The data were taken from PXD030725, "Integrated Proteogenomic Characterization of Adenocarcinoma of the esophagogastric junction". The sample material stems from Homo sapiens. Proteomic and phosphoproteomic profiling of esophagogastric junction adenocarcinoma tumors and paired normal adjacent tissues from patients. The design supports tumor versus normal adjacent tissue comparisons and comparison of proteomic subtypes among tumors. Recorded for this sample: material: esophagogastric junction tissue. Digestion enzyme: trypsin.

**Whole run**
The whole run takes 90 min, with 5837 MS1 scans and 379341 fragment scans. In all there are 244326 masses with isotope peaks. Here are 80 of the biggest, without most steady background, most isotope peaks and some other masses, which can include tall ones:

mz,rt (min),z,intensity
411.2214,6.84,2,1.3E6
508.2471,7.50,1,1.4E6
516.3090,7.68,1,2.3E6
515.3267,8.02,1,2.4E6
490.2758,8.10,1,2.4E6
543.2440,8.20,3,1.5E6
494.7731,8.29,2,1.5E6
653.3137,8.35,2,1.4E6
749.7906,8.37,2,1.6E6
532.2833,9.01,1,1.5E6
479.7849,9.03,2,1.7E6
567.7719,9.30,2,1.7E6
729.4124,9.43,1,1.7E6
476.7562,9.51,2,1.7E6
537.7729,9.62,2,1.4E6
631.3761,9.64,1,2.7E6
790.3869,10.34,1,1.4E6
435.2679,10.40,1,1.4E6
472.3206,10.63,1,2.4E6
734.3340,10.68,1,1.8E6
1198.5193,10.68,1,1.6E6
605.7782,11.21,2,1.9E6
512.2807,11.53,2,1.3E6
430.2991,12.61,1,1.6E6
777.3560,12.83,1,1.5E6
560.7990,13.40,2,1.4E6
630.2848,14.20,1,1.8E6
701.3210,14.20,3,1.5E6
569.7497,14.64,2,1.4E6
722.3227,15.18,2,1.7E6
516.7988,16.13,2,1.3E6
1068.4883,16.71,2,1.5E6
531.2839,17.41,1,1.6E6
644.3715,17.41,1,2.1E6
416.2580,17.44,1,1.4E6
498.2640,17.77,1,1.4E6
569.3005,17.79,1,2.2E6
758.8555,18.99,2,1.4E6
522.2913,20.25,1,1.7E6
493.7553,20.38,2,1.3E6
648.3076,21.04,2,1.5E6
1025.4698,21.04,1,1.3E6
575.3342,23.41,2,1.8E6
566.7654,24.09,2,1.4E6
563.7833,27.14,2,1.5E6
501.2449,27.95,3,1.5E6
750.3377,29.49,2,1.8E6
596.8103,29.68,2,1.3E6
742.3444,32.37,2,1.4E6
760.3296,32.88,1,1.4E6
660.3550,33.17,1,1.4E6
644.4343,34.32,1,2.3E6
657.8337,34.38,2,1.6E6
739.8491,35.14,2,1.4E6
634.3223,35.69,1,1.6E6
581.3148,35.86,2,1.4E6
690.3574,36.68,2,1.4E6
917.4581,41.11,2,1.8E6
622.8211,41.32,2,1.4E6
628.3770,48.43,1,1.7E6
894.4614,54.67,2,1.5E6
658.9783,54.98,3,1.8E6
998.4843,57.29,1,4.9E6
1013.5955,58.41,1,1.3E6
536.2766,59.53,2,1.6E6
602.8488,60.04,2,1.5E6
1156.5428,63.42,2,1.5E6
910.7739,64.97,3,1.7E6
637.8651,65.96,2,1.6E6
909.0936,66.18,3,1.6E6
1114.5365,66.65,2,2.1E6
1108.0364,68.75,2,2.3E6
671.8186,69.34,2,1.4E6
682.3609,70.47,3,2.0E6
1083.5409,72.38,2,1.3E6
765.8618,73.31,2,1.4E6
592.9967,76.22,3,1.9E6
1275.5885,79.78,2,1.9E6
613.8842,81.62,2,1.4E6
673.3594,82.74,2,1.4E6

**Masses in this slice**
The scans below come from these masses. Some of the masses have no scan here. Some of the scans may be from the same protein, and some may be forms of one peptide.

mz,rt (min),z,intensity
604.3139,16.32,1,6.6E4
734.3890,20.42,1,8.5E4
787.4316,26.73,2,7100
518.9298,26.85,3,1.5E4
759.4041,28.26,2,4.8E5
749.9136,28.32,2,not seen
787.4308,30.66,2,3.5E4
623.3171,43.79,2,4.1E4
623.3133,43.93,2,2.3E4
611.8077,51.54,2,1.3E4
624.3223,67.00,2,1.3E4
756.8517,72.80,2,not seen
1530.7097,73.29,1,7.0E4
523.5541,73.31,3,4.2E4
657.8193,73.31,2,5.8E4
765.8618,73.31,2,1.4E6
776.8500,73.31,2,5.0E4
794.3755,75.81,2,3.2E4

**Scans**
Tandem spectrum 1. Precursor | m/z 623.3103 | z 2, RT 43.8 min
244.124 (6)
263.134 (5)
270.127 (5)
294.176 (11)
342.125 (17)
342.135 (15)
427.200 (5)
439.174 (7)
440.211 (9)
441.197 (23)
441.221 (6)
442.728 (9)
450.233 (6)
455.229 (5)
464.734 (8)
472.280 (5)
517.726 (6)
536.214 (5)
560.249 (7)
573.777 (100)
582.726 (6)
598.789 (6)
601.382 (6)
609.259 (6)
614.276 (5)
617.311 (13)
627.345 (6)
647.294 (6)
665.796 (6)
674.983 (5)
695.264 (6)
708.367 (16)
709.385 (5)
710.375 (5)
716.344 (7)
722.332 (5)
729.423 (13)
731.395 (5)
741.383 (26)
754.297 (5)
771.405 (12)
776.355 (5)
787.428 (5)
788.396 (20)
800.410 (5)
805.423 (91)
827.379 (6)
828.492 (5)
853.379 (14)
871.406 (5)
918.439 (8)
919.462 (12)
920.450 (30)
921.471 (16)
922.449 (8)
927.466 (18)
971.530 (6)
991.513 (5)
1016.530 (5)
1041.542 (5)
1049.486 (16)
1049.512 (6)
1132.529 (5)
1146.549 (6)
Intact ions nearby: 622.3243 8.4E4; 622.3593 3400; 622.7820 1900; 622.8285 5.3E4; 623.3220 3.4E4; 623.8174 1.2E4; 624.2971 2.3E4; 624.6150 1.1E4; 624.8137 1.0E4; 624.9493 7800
Top candidate: VPEN(deam)PPSMVFK (prob. 0.99)
Peak assignments:
294.176	y2+
441.197	b4+
573.777	y10++
708.367	y6+
722.332	b7+
787.428	y7-H2O+
788.396	y7-NH3+
805.423	y7+
853.379	b8+
920.450	y8+
1049.486	y9+
1146.549	y10+

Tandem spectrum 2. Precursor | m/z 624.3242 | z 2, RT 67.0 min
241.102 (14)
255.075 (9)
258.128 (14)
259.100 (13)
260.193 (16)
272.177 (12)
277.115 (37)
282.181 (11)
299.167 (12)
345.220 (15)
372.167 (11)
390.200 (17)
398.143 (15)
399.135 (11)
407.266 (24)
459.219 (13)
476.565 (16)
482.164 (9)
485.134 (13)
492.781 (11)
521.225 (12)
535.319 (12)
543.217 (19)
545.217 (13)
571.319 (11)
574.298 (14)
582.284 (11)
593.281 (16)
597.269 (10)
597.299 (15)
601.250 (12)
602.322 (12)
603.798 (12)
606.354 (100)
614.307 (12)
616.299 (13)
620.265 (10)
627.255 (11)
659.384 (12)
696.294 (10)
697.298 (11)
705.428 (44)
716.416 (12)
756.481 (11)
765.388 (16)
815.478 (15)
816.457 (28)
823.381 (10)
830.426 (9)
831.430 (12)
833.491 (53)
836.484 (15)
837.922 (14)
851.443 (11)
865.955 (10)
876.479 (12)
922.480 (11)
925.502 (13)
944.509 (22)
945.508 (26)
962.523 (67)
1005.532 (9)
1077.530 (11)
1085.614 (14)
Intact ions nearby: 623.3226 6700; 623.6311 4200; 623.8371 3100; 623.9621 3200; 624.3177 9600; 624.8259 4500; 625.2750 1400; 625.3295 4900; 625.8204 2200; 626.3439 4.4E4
Top candidate: (+26)-QMEQVAQFLK (prob. 0.90)
Peak assignments:
258.128	a2+
260.193	y2+
299.167	int(QVA)
398.143	b3-NH3+
407.266	y3+
535.319	y4+
543.217	b4+
606.354	y5+
696.294	b6-NH3+
705.428	y6+
816.457	y7-NH3+
823.381	b7-H2O+
833.491	y7+
944.509	y8-H2O+
945.508	y8-NH3+
962.523	y8+

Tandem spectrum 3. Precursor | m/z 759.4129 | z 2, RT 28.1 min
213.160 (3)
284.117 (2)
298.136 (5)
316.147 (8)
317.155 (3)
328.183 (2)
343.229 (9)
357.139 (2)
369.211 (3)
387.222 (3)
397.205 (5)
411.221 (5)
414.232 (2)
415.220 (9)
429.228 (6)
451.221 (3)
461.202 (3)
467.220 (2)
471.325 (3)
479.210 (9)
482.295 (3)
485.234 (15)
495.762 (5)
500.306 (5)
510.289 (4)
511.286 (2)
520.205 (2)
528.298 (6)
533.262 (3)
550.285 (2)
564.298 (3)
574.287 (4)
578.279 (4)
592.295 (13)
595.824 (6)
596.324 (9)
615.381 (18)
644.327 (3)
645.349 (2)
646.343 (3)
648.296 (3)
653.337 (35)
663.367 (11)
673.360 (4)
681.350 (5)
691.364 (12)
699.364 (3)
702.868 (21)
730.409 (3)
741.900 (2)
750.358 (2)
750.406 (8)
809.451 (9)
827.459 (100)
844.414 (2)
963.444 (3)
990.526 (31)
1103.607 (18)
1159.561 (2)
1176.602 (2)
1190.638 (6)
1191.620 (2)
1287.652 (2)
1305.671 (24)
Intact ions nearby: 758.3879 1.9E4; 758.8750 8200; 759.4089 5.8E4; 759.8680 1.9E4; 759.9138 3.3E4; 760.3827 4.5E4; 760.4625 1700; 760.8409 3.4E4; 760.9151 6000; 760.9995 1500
Top candidate: LVN(deam)SLYPDGSKPVK (prob. 0.99)
Peak assignments:
213.160	b2+
316.147	int(N(deam)SL)
328.183	b3+
343.229	y3+
357.139	int(PDGS)
387.222	a4+
397.205	b4-H2O+
414.232	y8++
415.220	b4+
471.325	y4+
479.210	int(N(deam)SLY)
485.234	int(PDGSK)
495.762	y9++
500.306	a5+
510.289	b5-H2O+
528.298	b5+
595.824	y11++
596.324	y11++ isotope
615.381	y6+
644.327	y12-H2O++
653.337	y12++
663.367	a6+
673.360	b6-H2O+
691.364	b6+
702.868	y13++
730.409	y7+
750.406	prec-H2O++
809.451	y8-H2O+
827.459	y8+
990.526	y9+
1103.607	y10+
1190.638	y11+
1287.652	y12-H2O+
1305.671	y12+

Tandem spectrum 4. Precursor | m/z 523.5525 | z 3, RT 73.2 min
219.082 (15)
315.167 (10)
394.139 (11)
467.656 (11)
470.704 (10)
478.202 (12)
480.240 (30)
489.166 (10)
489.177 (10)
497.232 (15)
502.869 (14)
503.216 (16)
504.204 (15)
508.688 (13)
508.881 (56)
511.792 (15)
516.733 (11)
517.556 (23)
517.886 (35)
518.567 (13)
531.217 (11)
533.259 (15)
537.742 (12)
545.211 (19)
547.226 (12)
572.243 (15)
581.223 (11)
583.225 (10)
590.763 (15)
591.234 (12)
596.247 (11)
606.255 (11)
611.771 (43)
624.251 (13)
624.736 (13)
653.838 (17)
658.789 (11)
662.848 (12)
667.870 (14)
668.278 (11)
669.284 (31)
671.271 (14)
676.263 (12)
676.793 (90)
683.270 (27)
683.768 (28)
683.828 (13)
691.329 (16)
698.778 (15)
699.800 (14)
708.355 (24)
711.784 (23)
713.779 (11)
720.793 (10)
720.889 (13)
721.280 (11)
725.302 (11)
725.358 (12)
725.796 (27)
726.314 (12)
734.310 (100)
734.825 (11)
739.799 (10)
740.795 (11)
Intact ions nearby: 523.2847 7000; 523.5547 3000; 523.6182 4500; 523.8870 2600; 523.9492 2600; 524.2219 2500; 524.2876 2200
Top candidate: not identified

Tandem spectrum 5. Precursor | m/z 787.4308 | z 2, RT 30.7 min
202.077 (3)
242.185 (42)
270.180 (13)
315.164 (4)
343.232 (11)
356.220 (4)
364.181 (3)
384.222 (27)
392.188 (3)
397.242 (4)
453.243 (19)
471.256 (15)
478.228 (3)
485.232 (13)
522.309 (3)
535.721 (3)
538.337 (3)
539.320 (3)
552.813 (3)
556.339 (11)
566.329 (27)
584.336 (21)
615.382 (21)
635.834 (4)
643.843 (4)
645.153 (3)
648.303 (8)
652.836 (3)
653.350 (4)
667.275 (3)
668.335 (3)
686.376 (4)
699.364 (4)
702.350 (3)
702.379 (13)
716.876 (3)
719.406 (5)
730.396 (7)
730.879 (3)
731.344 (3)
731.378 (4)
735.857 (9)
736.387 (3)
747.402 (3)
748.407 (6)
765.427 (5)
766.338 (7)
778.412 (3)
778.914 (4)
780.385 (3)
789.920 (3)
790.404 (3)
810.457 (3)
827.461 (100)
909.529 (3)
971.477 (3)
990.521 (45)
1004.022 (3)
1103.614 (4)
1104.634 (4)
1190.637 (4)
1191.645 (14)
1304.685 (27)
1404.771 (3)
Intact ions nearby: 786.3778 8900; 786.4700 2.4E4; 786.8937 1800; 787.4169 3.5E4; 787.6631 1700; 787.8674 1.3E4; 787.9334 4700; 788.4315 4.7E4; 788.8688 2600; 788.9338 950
Relative to scan 3, this peptide measures about 56.04 Da heavier. The peaks in common include that scan's y3+, y6+, y7+, y8+, y9+, y10+ and y11+. Moved by the same mass: that scan's b3+ to 384.222, b4+ to 471.256, b5+ to 584.336, b6+ to 747.402.
Top candidate: (cam)-LVNSLYPDGSKPVK (prob. 0.75)
Peak assignments:
242.185	a2+
270.180	b2+
315.164	int(NSL)
343.232	y3+
384.222	b3+
453.243	b4-H2O+
471.256	b4+
478.228	int(NSLY)
485.232	int(PDGSK)
566.329	b5-H2O+
584.336	b5+
615.382	y6+
643.843	y12-H2O++
652.836	y12++
702.379	y13++
719.406	a6+
730.396	y7+
747.402	b6+
778.914	prec-NH3++
827.461	y8+
990.521	y9+
1103.614	y10+
1190.637	y11+
1304.685	y12+

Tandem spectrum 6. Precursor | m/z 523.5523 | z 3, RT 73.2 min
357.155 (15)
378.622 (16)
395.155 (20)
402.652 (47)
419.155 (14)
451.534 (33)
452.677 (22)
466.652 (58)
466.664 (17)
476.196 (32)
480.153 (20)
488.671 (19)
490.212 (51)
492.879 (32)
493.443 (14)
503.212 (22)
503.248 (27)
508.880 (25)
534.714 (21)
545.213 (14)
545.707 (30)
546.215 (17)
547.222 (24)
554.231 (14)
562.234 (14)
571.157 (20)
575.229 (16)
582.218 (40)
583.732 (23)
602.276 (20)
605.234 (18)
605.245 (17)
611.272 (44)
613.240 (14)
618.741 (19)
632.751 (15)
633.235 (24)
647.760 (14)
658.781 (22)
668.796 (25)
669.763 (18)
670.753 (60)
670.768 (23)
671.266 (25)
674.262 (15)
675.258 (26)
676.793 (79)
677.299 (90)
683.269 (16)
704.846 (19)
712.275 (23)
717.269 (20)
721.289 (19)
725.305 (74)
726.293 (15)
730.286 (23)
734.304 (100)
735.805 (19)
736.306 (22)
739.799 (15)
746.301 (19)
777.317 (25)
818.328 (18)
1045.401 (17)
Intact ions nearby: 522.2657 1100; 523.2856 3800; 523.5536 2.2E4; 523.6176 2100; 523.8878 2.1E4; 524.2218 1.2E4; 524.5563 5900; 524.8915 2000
Top candidate: no peptide assigned

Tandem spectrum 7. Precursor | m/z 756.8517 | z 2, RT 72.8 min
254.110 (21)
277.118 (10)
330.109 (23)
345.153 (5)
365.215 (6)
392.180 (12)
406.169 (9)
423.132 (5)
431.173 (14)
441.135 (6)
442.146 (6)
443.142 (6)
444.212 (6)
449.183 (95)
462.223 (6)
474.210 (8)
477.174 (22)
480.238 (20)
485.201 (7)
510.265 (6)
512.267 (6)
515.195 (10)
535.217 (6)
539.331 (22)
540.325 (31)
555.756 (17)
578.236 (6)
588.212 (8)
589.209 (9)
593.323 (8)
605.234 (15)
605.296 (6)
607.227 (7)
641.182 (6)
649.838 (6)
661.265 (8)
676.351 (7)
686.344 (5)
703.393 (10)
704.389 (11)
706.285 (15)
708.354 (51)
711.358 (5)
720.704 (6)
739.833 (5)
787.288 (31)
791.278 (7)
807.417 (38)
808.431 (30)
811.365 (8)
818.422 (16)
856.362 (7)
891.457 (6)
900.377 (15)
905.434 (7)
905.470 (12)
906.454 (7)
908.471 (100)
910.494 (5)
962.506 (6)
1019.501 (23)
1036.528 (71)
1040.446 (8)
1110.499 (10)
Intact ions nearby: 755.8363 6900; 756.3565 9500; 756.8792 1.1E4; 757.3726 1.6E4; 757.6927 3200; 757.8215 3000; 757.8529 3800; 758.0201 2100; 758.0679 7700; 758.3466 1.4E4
Top candidate: T(-h2o)DMFQTVDLFEGK (prob. 0.50); or TD(-h2o)MFQTVDLFEGK (prob. 0.40)
Peak assignments (first sequence):
277.118	int(FE)
330.109	b3+
449.183	a4+
462.223	y4-H2O+
477.174	b4+
480.238	y4+
510.265	y9-NH3++
588.212	b5-NH3+
593.323	y5+
605.234	b5+
706.285	b6+
708.354	y6+
807.417	y7+
891.457	y8-NH3+
908.471	y8+
1019.501	y9-NH3+
1036.528	y9+

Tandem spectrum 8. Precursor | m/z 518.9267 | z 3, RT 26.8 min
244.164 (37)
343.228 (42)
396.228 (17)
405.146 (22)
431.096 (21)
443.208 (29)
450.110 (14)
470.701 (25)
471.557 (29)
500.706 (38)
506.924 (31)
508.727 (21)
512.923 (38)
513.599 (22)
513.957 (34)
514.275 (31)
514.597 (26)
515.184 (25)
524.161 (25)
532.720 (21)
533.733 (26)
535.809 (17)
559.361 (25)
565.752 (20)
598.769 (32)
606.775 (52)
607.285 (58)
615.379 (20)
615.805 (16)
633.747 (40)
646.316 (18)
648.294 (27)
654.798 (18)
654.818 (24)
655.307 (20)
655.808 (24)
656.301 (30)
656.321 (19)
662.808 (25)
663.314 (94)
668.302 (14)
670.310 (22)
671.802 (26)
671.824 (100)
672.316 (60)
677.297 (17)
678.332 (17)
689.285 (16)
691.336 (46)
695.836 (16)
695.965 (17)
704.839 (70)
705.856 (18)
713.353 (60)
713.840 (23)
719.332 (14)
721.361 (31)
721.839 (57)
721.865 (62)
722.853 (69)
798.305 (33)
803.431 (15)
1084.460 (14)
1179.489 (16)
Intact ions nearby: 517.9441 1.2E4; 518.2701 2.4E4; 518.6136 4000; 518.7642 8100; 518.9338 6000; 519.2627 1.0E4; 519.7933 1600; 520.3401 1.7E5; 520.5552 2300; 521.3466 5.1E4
Against scan 3, the neutral mass is about 36.95 Da heavier. The peaks in common include scan 3's y3+ and y6+. Moved by the same mass, divided by the ion's charge: that scan's y12++ to 671.824.
Top candidate: LVNSLYPDGSKPVK with a calcium ion in place of two protons (+37.947 Da); the site is not settled (prob. 0.90)
Peak assignments:
343.228	y3+
396.228	b4-H2O+
512.923	prec-H2O+++
606.775	b11++
615.379	y6+
646.316	b12-H2O++
655.307	b12++
655.808	b12++ isotope
662.808	y12-H2O++
663.314	y12-NH3++
671.824	y12++
695.836	b13-H2O++
704.839	b13++
721.361	y13++
1084.460	b10+

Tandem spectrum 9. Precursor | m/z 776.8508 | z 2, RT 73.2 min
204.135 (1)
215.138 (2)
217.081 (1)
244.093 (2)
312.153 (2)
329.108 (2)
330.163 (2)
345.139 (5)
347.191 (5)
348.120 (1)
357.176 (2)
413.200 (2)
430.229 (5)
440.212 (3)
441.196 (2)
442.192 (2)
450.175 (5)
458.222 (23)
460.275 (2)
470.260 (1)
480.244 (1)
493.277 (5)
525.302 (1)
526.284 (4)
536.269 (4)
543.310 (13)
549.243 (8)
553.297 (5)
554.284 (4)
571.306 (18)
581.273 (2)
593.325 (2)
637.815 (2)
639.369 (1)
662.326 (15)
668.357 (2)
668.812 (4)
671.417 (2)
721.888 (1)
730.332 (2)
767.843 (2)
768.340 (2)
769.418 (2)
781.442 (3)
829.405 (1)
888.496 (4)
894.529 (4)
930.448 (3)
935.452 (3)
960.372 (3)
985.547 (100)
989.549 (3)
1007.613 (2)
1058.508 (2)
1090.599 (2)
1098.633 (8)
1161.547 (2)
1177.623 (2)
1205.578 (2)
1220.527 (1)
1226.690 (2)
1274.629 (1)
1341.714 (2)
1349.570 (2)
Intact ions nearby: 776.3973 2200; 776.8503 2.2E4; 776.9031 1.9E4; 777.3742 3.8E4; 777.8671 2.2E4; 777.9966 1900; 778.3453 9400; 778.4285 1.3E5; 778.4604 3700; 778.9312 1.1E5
Top candidate: TDMFQTVDLFEGK + a sodium ion in place of a proton (+21.982 Da) (site open) (prob. 0.40)
Peak assignments:
204.135	y2+
217.081	b2+
348.120	b3+
480.244	y4+
593.325	y5+
668.812	y11++
730.332	y6+
767.843	prec-H2O++
768.340	prec-NH3++
829.405	y7+
930.448	y8+
960.372	b8+
1058.508	y9+
1205.578	y10+
1220.527	b10+
1349.570	b11+

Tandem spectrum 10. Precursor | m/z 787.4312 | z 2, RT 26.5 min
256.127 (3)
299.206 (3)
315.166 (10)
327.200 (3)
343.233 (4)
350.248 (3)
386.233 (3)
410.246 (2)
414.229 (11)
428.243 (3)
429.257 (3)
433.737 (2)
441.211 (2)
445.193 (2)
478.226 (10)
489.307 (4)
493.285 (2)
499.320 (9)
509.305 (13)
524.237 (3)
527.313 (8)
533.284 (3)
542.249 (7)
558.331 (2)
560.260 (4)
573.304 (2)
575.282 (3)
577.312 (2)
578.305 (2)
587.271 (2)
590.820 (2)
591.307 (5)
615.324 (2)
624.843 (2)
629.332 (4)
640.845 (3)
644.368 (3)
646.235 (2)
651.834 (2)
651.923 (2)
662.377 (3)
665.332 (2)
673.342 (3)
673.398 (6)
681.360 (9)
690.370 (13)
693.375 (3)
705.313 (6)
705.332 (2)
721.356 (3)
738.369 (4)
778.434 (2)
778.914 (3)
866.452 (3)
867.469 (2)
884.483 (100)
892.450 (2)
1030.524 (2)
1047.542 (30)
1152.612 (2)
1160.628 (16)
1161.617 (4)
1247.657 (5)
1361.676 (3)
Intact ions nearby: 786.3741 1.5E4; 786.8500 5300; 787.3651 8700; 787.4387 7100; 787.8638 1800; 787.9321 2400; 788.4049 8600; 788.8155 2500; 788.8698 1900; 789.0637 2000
Top candidate: LVNSLYPD(cam)GSKPVK (prob. 0.20); or LVNSLYPDGSK(cam)PVK (prob. 0.15)
Peak assignments (first sequence):
299.206	a3+
315.166	int(NSL)
327.200	b3+
343.233	y3+
414.229	b4+
433.737	y8-H2O++
478.226	int(NSLY)
499.320	a5+
509.305	b5-H2O+
527.313	b5+
615.324	y11-H2O++
673.342	b6-NH3+
681.360	y12++
690.370	b6+
778.434	prec-H2O++
778.914	prec-NH3++
867.469	y8-NH3+
884.483	y8+
1030.524	y9-NH3+
1047.542	y9+
1160.628	y10+
1247.657	y11+

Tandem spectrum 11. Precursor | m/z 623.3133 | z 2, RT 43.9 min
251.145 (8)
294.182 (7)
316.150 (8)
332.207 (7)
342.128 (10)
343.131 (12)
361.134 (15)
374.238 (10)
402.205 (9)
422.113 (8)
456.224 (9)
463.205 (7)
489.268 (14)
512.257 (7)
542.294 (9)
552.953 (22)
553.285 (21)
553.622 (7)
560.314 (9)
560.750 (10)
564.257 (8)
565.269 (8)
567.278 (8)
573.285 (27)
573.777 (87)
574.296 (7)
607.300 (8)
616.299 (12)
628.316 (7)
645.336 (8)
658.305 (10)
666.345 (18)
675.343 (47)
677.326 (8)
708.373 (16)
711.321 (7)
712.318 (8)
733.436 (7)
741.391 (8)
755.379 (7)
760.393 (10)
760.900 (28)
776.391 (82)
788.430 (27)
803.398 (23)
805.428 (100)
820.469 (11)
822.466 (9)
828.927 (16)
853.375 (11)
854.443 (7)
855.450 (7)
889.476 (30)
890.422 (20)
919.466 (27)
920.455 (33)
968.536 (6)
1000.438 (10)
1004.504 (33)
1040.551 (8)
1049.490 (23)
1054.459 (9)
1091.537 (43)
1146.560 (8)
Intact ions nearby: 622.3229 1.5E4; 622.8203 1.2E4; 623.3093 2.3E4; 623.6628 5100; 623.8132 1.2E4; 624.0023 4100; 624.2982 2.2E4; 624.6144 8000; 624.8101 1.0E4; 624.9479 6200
The same precursor as scan 1 and at about the same time. Recurring here: scan 1's b8+, y2+, y6+, y7+, y8+, y9+, y10+ and y10++.
Top candidate: VPEN(deam)PPSMVFK (prob. 0.98)
Peak assignments:
294.182	y2+
342.128	int(PEN(deam))
512.257	int(PPSMV)
565.269	y10-NH3++
573.777	y10++
708.373	y6+
805.428	y7+
853.375	b8+
920.455	y8+
1049.490	y9+
1146.560	y10+

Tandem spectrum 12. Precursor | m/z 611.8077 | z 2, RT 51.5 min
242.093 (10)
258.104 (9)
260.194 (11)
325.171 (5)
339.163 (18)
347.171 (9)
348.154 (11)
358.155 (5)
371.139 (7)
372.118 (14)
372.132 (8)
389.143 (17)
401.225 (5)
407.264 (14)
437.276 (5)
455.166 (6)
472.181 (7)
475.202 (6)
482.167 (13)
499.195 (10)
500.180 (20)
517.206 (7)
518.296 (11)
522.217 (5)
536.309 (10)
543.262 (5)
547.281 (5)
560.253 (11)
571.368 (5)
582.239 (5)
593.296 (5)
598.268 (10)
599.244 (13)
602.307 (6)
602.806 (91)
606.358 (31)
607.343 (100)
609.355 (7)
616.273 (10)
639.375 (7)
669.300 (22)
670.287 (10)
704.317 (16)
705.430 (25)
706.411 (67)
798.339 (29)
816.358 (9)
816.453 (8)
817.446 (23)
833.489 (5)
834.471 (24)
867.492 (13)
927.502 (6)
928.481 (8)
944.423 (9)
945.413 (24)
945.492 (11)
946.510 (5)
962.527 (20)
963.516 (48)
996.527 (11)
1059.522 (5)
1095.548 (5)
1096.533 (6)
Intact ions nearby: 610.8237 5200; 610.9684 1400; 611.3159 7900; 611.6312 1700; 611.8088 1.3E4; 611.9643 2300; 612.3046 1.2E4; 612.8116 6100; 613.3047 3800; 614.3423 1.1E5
Top candidate: QMEQVAQ(deam)FLK (prob. 0.99)
Peak assignments:
242.093	b2-H2O+
260.194	y2+
348.154	int(AQ(deam)F)
371.139	b3-H2O+
372.118	b3-NH3+
389.143	b3+
407.264	y3+
499.195	b4-H2O+
500.180	b4-NH3+
517.206	b4+
518.296	y4-H2O+
536.309	y4+
598.268	b5-H2O+
599.244	b5-NH3+
602.806	prec-H2O++
607.343	y5+
616.273	b5+
669.300	b6-H2O+
670.287	b6-NH3+
706.411	y6+
798.339	b7-H2O+
816.358	b7+
817.446	y7-NH3+
834.471	y7+
945.413	b8-H2O+
945.492	y8-H2O+
963.516	y8+

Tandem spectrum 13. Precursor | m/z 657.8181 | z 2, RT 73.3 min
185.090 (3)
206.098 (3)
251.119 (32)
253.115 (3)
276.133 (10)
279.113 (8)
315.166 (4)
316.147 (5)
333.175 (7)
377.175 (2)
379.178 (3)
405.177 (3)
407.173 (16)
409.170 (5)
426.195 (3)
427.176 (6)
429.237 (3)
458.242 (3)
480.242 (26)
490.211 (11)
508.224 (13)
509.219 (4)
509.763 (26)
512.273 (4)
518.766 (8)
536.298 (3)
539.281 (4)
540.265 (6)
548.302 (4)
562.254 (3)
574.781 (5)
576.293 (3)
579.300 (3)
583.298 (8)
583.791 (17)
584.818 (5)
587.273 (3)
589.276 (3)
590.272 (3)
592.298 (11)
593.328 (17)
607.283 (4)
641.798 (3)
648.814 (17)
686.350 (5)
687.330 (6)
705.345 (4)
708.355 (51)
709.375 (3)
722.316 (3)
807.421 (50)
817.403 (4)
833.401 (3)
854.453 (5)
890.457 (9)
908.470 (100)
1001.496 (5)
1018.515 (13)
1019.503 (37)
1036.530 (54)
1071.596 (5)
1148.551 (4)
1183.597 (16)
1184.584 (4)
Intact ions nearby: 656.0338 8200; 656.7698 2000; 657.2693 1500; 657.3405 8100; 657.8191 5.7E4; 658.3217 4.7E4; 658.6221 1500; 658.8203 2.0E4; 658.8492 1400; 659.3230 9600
Top candidate: MFQTVDLFEGK (prob. 0.99)
Peak assignments:
251.119	a2+
276.133	int(FQ)
279.113	b2+
315.166	y3-H2O+
316.147	y3-NH3+
333.175	y3+
379.178	a3+
407.173	b3+
480.242	y4+
490.211	b4-H2O+
508.224	b4+
509.763	y9-H2O++
518.766	y9++
576.293	y5-NH3+
583.298	y10-H2O++
583.791	y10-NH3++
589.276	b5-H2O+
592.298	y10++
593.328	y5+
607.283	b5+
648.814	prec-H2O++
708.355	y6+
722.316	b6+
807.421	y7+
890.457	y8-H2O+
908.470	y8+
1018.515	y9-H2O+
1019.503	y9-NH3+
1036.530	y9+
1183.597	y10+

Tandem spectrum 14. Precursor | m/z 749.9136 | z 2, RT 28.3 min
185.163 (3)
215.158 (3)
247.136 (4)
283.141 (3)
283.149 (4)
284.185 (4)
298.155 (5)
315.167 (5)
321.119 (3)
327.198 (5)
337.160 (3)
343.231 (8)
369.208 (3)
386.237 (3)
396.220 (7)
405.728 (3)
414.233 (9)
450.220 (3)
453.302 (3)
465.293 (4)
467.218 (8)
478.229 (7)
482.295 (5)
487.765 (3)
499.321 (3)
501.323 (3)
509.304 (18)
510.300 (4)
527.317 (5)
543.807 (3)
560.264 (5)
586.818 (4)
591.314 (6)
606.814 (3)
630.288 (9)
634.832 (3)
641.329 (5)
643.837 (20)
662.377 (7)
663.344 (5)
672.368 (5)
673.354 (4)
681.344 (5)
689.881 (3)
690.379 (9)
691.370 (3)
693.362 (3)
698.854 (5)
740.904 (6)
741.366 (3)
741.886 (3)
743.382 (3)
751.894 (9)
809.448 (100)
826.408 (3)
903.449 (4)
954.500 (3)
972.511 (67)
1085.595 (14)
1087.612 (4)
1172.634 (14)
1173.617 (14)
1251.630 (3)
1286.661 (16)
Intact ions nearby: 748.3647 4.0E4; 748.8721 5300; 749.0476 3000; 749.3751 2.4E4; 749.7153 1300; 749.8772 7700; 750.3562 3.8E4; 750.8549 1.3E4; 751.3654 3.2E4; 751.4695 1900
Top candidate: LVNSLYPD(-h2o)GSKPVK (prob. 0.50); or LVNSLYPDGS(-h2o)KPVK (prob. 0.40)
Peak assignments (first sequence):
185.163	a2+
315.167	int(NSL)
327.198	b3+
343.231	y3+
386.237	a4+
396.220	b4-H2O+
414.233	b4+
478.229	int(NSLY)
499.321	a5+
509.304	b5-H2O+
527.317	b5+
586.818	y11++
634.832	y12-H2O++
643.837	y12++
672.368	b6-H2O+
673.354	b6-NH3+
690.379	b6+
740.904	prec-H2O++
809.448	y8+
954.500	y9-H2O+
972.511	y9+
1085.595	y10+
1172.634	y11+
1286.661	y12+

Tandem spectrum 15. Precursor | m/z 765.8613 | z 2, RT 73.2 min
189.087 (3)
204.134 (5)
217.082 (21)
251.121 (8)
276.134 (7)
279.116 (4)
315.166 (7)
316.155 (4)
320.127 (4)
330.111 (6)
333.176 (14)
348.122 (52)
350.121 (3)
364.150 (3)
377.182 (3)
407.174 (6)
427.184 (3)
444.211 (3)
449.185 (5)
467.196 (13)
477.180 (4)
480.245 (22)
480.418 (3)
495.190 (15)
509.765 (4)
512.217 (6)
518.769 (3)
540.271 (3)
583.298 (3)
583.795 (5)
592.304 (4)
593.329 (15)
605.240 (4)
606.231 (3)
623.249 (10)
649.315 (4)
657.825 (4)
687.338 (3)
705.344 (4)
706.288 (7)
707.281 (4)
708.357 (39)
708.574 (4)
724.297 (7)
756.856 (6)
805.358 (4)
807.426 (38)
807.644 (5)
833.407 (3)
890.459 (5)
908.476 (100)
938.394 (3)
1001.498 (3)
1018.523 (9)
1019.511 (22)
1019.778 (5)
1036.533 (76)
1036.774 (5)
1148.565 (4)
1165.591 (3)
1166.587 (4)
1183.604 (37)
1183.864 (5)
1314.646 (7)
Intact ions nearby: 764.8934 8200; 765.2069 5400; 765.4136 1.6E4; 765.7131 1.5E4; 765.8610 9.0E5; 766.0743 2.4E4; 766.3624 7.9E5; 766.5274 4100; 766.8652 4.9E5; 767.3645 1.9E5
Against scan 13, the neutral mass is about 216.09 Da heavier. The two peak together, so the shorter may have broken off the longer in the ion source. The peaks in common include scan 13's y5+, y6+, y7+, y8+, y9+, y9++, y10+ and y10++. Moved by the same mass: scan 13's b2+ to 495.190 (b4+ here), b3+ to 623.249 (b5+ here), b4+ to 724.297 (b6+ here), b6+ to 938.394 (b8+ here).
Top candidate: TDMFQTVDLFEGK (prob. 0.99)
Peak assignments:
189.087	a2+
204.134	y2+
217.082	b2+
251.121	int(MF-CO)
276.134	int(FQ)
279.116	int(MF)
315.166	y3-H2O+
316.155	y3-NH3+
320.127	a3+
330.111	b3-H2O+
333.176	y3+
348.122	b3+
377.182	int(FQT)
407.174	int(MFQ)
444.211	int(QTVD)
467.196	a4+
477.180	b4-H2O+
480.245	y4+
495.190	b4+
509.765	y9-H2O++
518.769	y9++
583.298	y10-H2O++
583.795	y10-NH3++
592.304	y10++
593.329	y5+
605.240	b5-H2O+
623.249	b5+
649.315	y11-NH3++
657.825	y11++
706.288	b6-H2O+
708.357	y6+
724.297	b6+
756.856	prec-H2O++
805.358	b7-H2O+
807.426	y7+
890.459	y8-H2O+
908.476	y8+
938.394	b8+
1018.523	y9-H2O+
1019.511	y9-NH3+
1036.533	y9+
1165.591	y10-H2O+
1183.604	y10+
1314.646	y11+

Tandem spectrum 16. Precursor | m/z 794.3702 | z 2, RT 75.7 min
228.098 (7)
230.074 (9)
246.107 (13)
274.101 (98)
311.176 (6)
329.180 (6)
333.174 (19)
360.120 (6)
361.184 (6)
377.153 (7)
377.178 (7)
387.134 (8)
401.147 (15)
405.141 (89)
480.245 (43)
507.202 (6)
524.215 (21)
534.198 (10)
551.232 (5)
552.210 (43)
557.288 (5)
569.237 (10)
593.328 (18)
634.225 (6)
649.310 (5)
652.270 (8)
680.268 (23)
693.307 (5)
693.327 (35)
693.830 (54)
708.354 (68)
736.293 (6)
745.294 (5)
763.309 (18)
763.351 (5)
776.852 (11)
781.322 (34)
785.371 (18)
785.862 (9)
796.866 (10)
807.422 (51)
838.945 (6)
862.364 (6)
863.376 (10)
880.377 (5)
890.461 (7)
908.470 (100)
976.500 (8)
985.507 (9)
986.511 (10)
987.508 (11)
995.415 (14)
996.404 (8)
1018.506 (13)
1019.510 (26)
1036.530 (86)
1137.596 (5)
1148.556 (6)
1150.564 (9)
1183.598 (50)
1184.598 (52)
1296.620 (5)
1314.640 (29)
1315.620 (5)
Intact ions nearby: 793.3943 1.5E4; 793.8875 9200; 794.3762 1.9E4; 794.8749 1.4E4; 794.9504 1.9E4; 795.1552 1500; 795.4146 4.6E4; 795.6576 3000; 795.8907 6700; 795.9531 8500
Compared with scan 15, the neutral mass is about 57.02 Da heavier. Shared peaks include scan 15's y4+, y5+, y6+, y7+, y8+, y9+, y10+ and y11+. Moved by the same mass: scan 15's b2+ to 274.101, b3+ to 405.141, b4+ to 552.210, b5+ to 680.268, b6+ to 781.322.
Top candidate: (cam)-TDMFQTVDLFEGK (prob. 0.70)
Peak assignments:
246.107	a2+
274.101	b2+
329.180	int(QTV)
333.174	y3+
377.153	a3+
377.178	int(FQT)
387.134	b3-H2O+
405.141	b3+
480.245	y4+
524.215	a4+
534.198	b4-H2O+
552.210	b4+
593.328	y5+
649.310	y11-NH3++
652.270	a5+
680.268	b5+
708.354	y6+
763.309	b6-H2O+
781.322	b6+
785.371	prec-H2O++
785.862	prec-NH3++
807.422	y7+
862.364	b7-H2O+
880.377	b7+
890.461	y8-H2O+
908.470	y8+
995.415	b8+
1018.506	y9-H2O+
1019.510	y9-NH3+
1036.530	y9+
1183.598	y10+
1184.598	y10+ isotope
1296.620	y11-H2O+
1314.640	y11+

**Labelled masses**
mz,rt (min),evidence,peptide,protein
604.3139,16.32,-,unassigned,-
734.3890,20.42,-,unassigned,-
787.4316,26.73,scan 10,LVNSLYPD(cam)GSKPVK (only a guess),"TAGLN, if the peptide is right"
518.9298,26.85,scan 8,LVNSLYPDGSKPVK with a calcium ion in place of two protons (+37.947 Da) (unlocalised),TAGLN
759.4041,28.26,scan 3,LVN(deam)SLYPDGSKPVK,TAGLN
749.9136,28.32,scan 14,LVNSLYPD(-h2o)GSKPVK (site uncertain),TAGLN
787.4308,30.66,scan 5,(cam)-LVNSLYPDGSKPVK (uncertain),"TAGLN, if the peptide is right"
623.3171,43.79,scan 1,VPEN(deam)PPSMVFK,TAGLN
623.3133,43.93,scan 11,VPEN(deam)PPSMVFK,TAGLN
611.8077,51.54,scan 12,QMEQVAQ(deam)FLK,TAGLN
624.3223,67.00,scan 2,(+26)-QMEQVAQFLK,TAGLN
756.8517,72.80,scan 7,T(-h2o)DMFQTVDLFEGK (site uncertain),TAGLN
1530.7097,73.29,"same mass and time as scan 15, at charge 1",TDMFQTVDLFEGK,TAGLN
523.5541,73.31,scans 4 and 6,unassigned,-
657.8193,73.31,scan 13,MFQTVDLFEGK,TAGLN
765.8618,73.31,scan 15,TDMFQTVDLFEGK,TAGLN
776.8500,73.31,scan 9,"TDMFQTVDLFEGK, carrying a sodium ion in place of a proton (+21.982 Da) at an undetermined site (only a guess)","TAGLN, if the peptide is right"
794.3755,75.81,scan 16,(cam)-TDMFQTVDLFEGK (uncertain),"TAGLN, if the peptide is right"

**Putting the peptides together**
- Scans 1, 2, 3, 7, 8, 11, 12, 13, 14 and 15: 5 peptides of Transgelin (TAGLN, Q01995). These scans cover residues 65-99 and 109-121 of its 201 residues. Scans 5, 9, 10 and 16 may belong here too.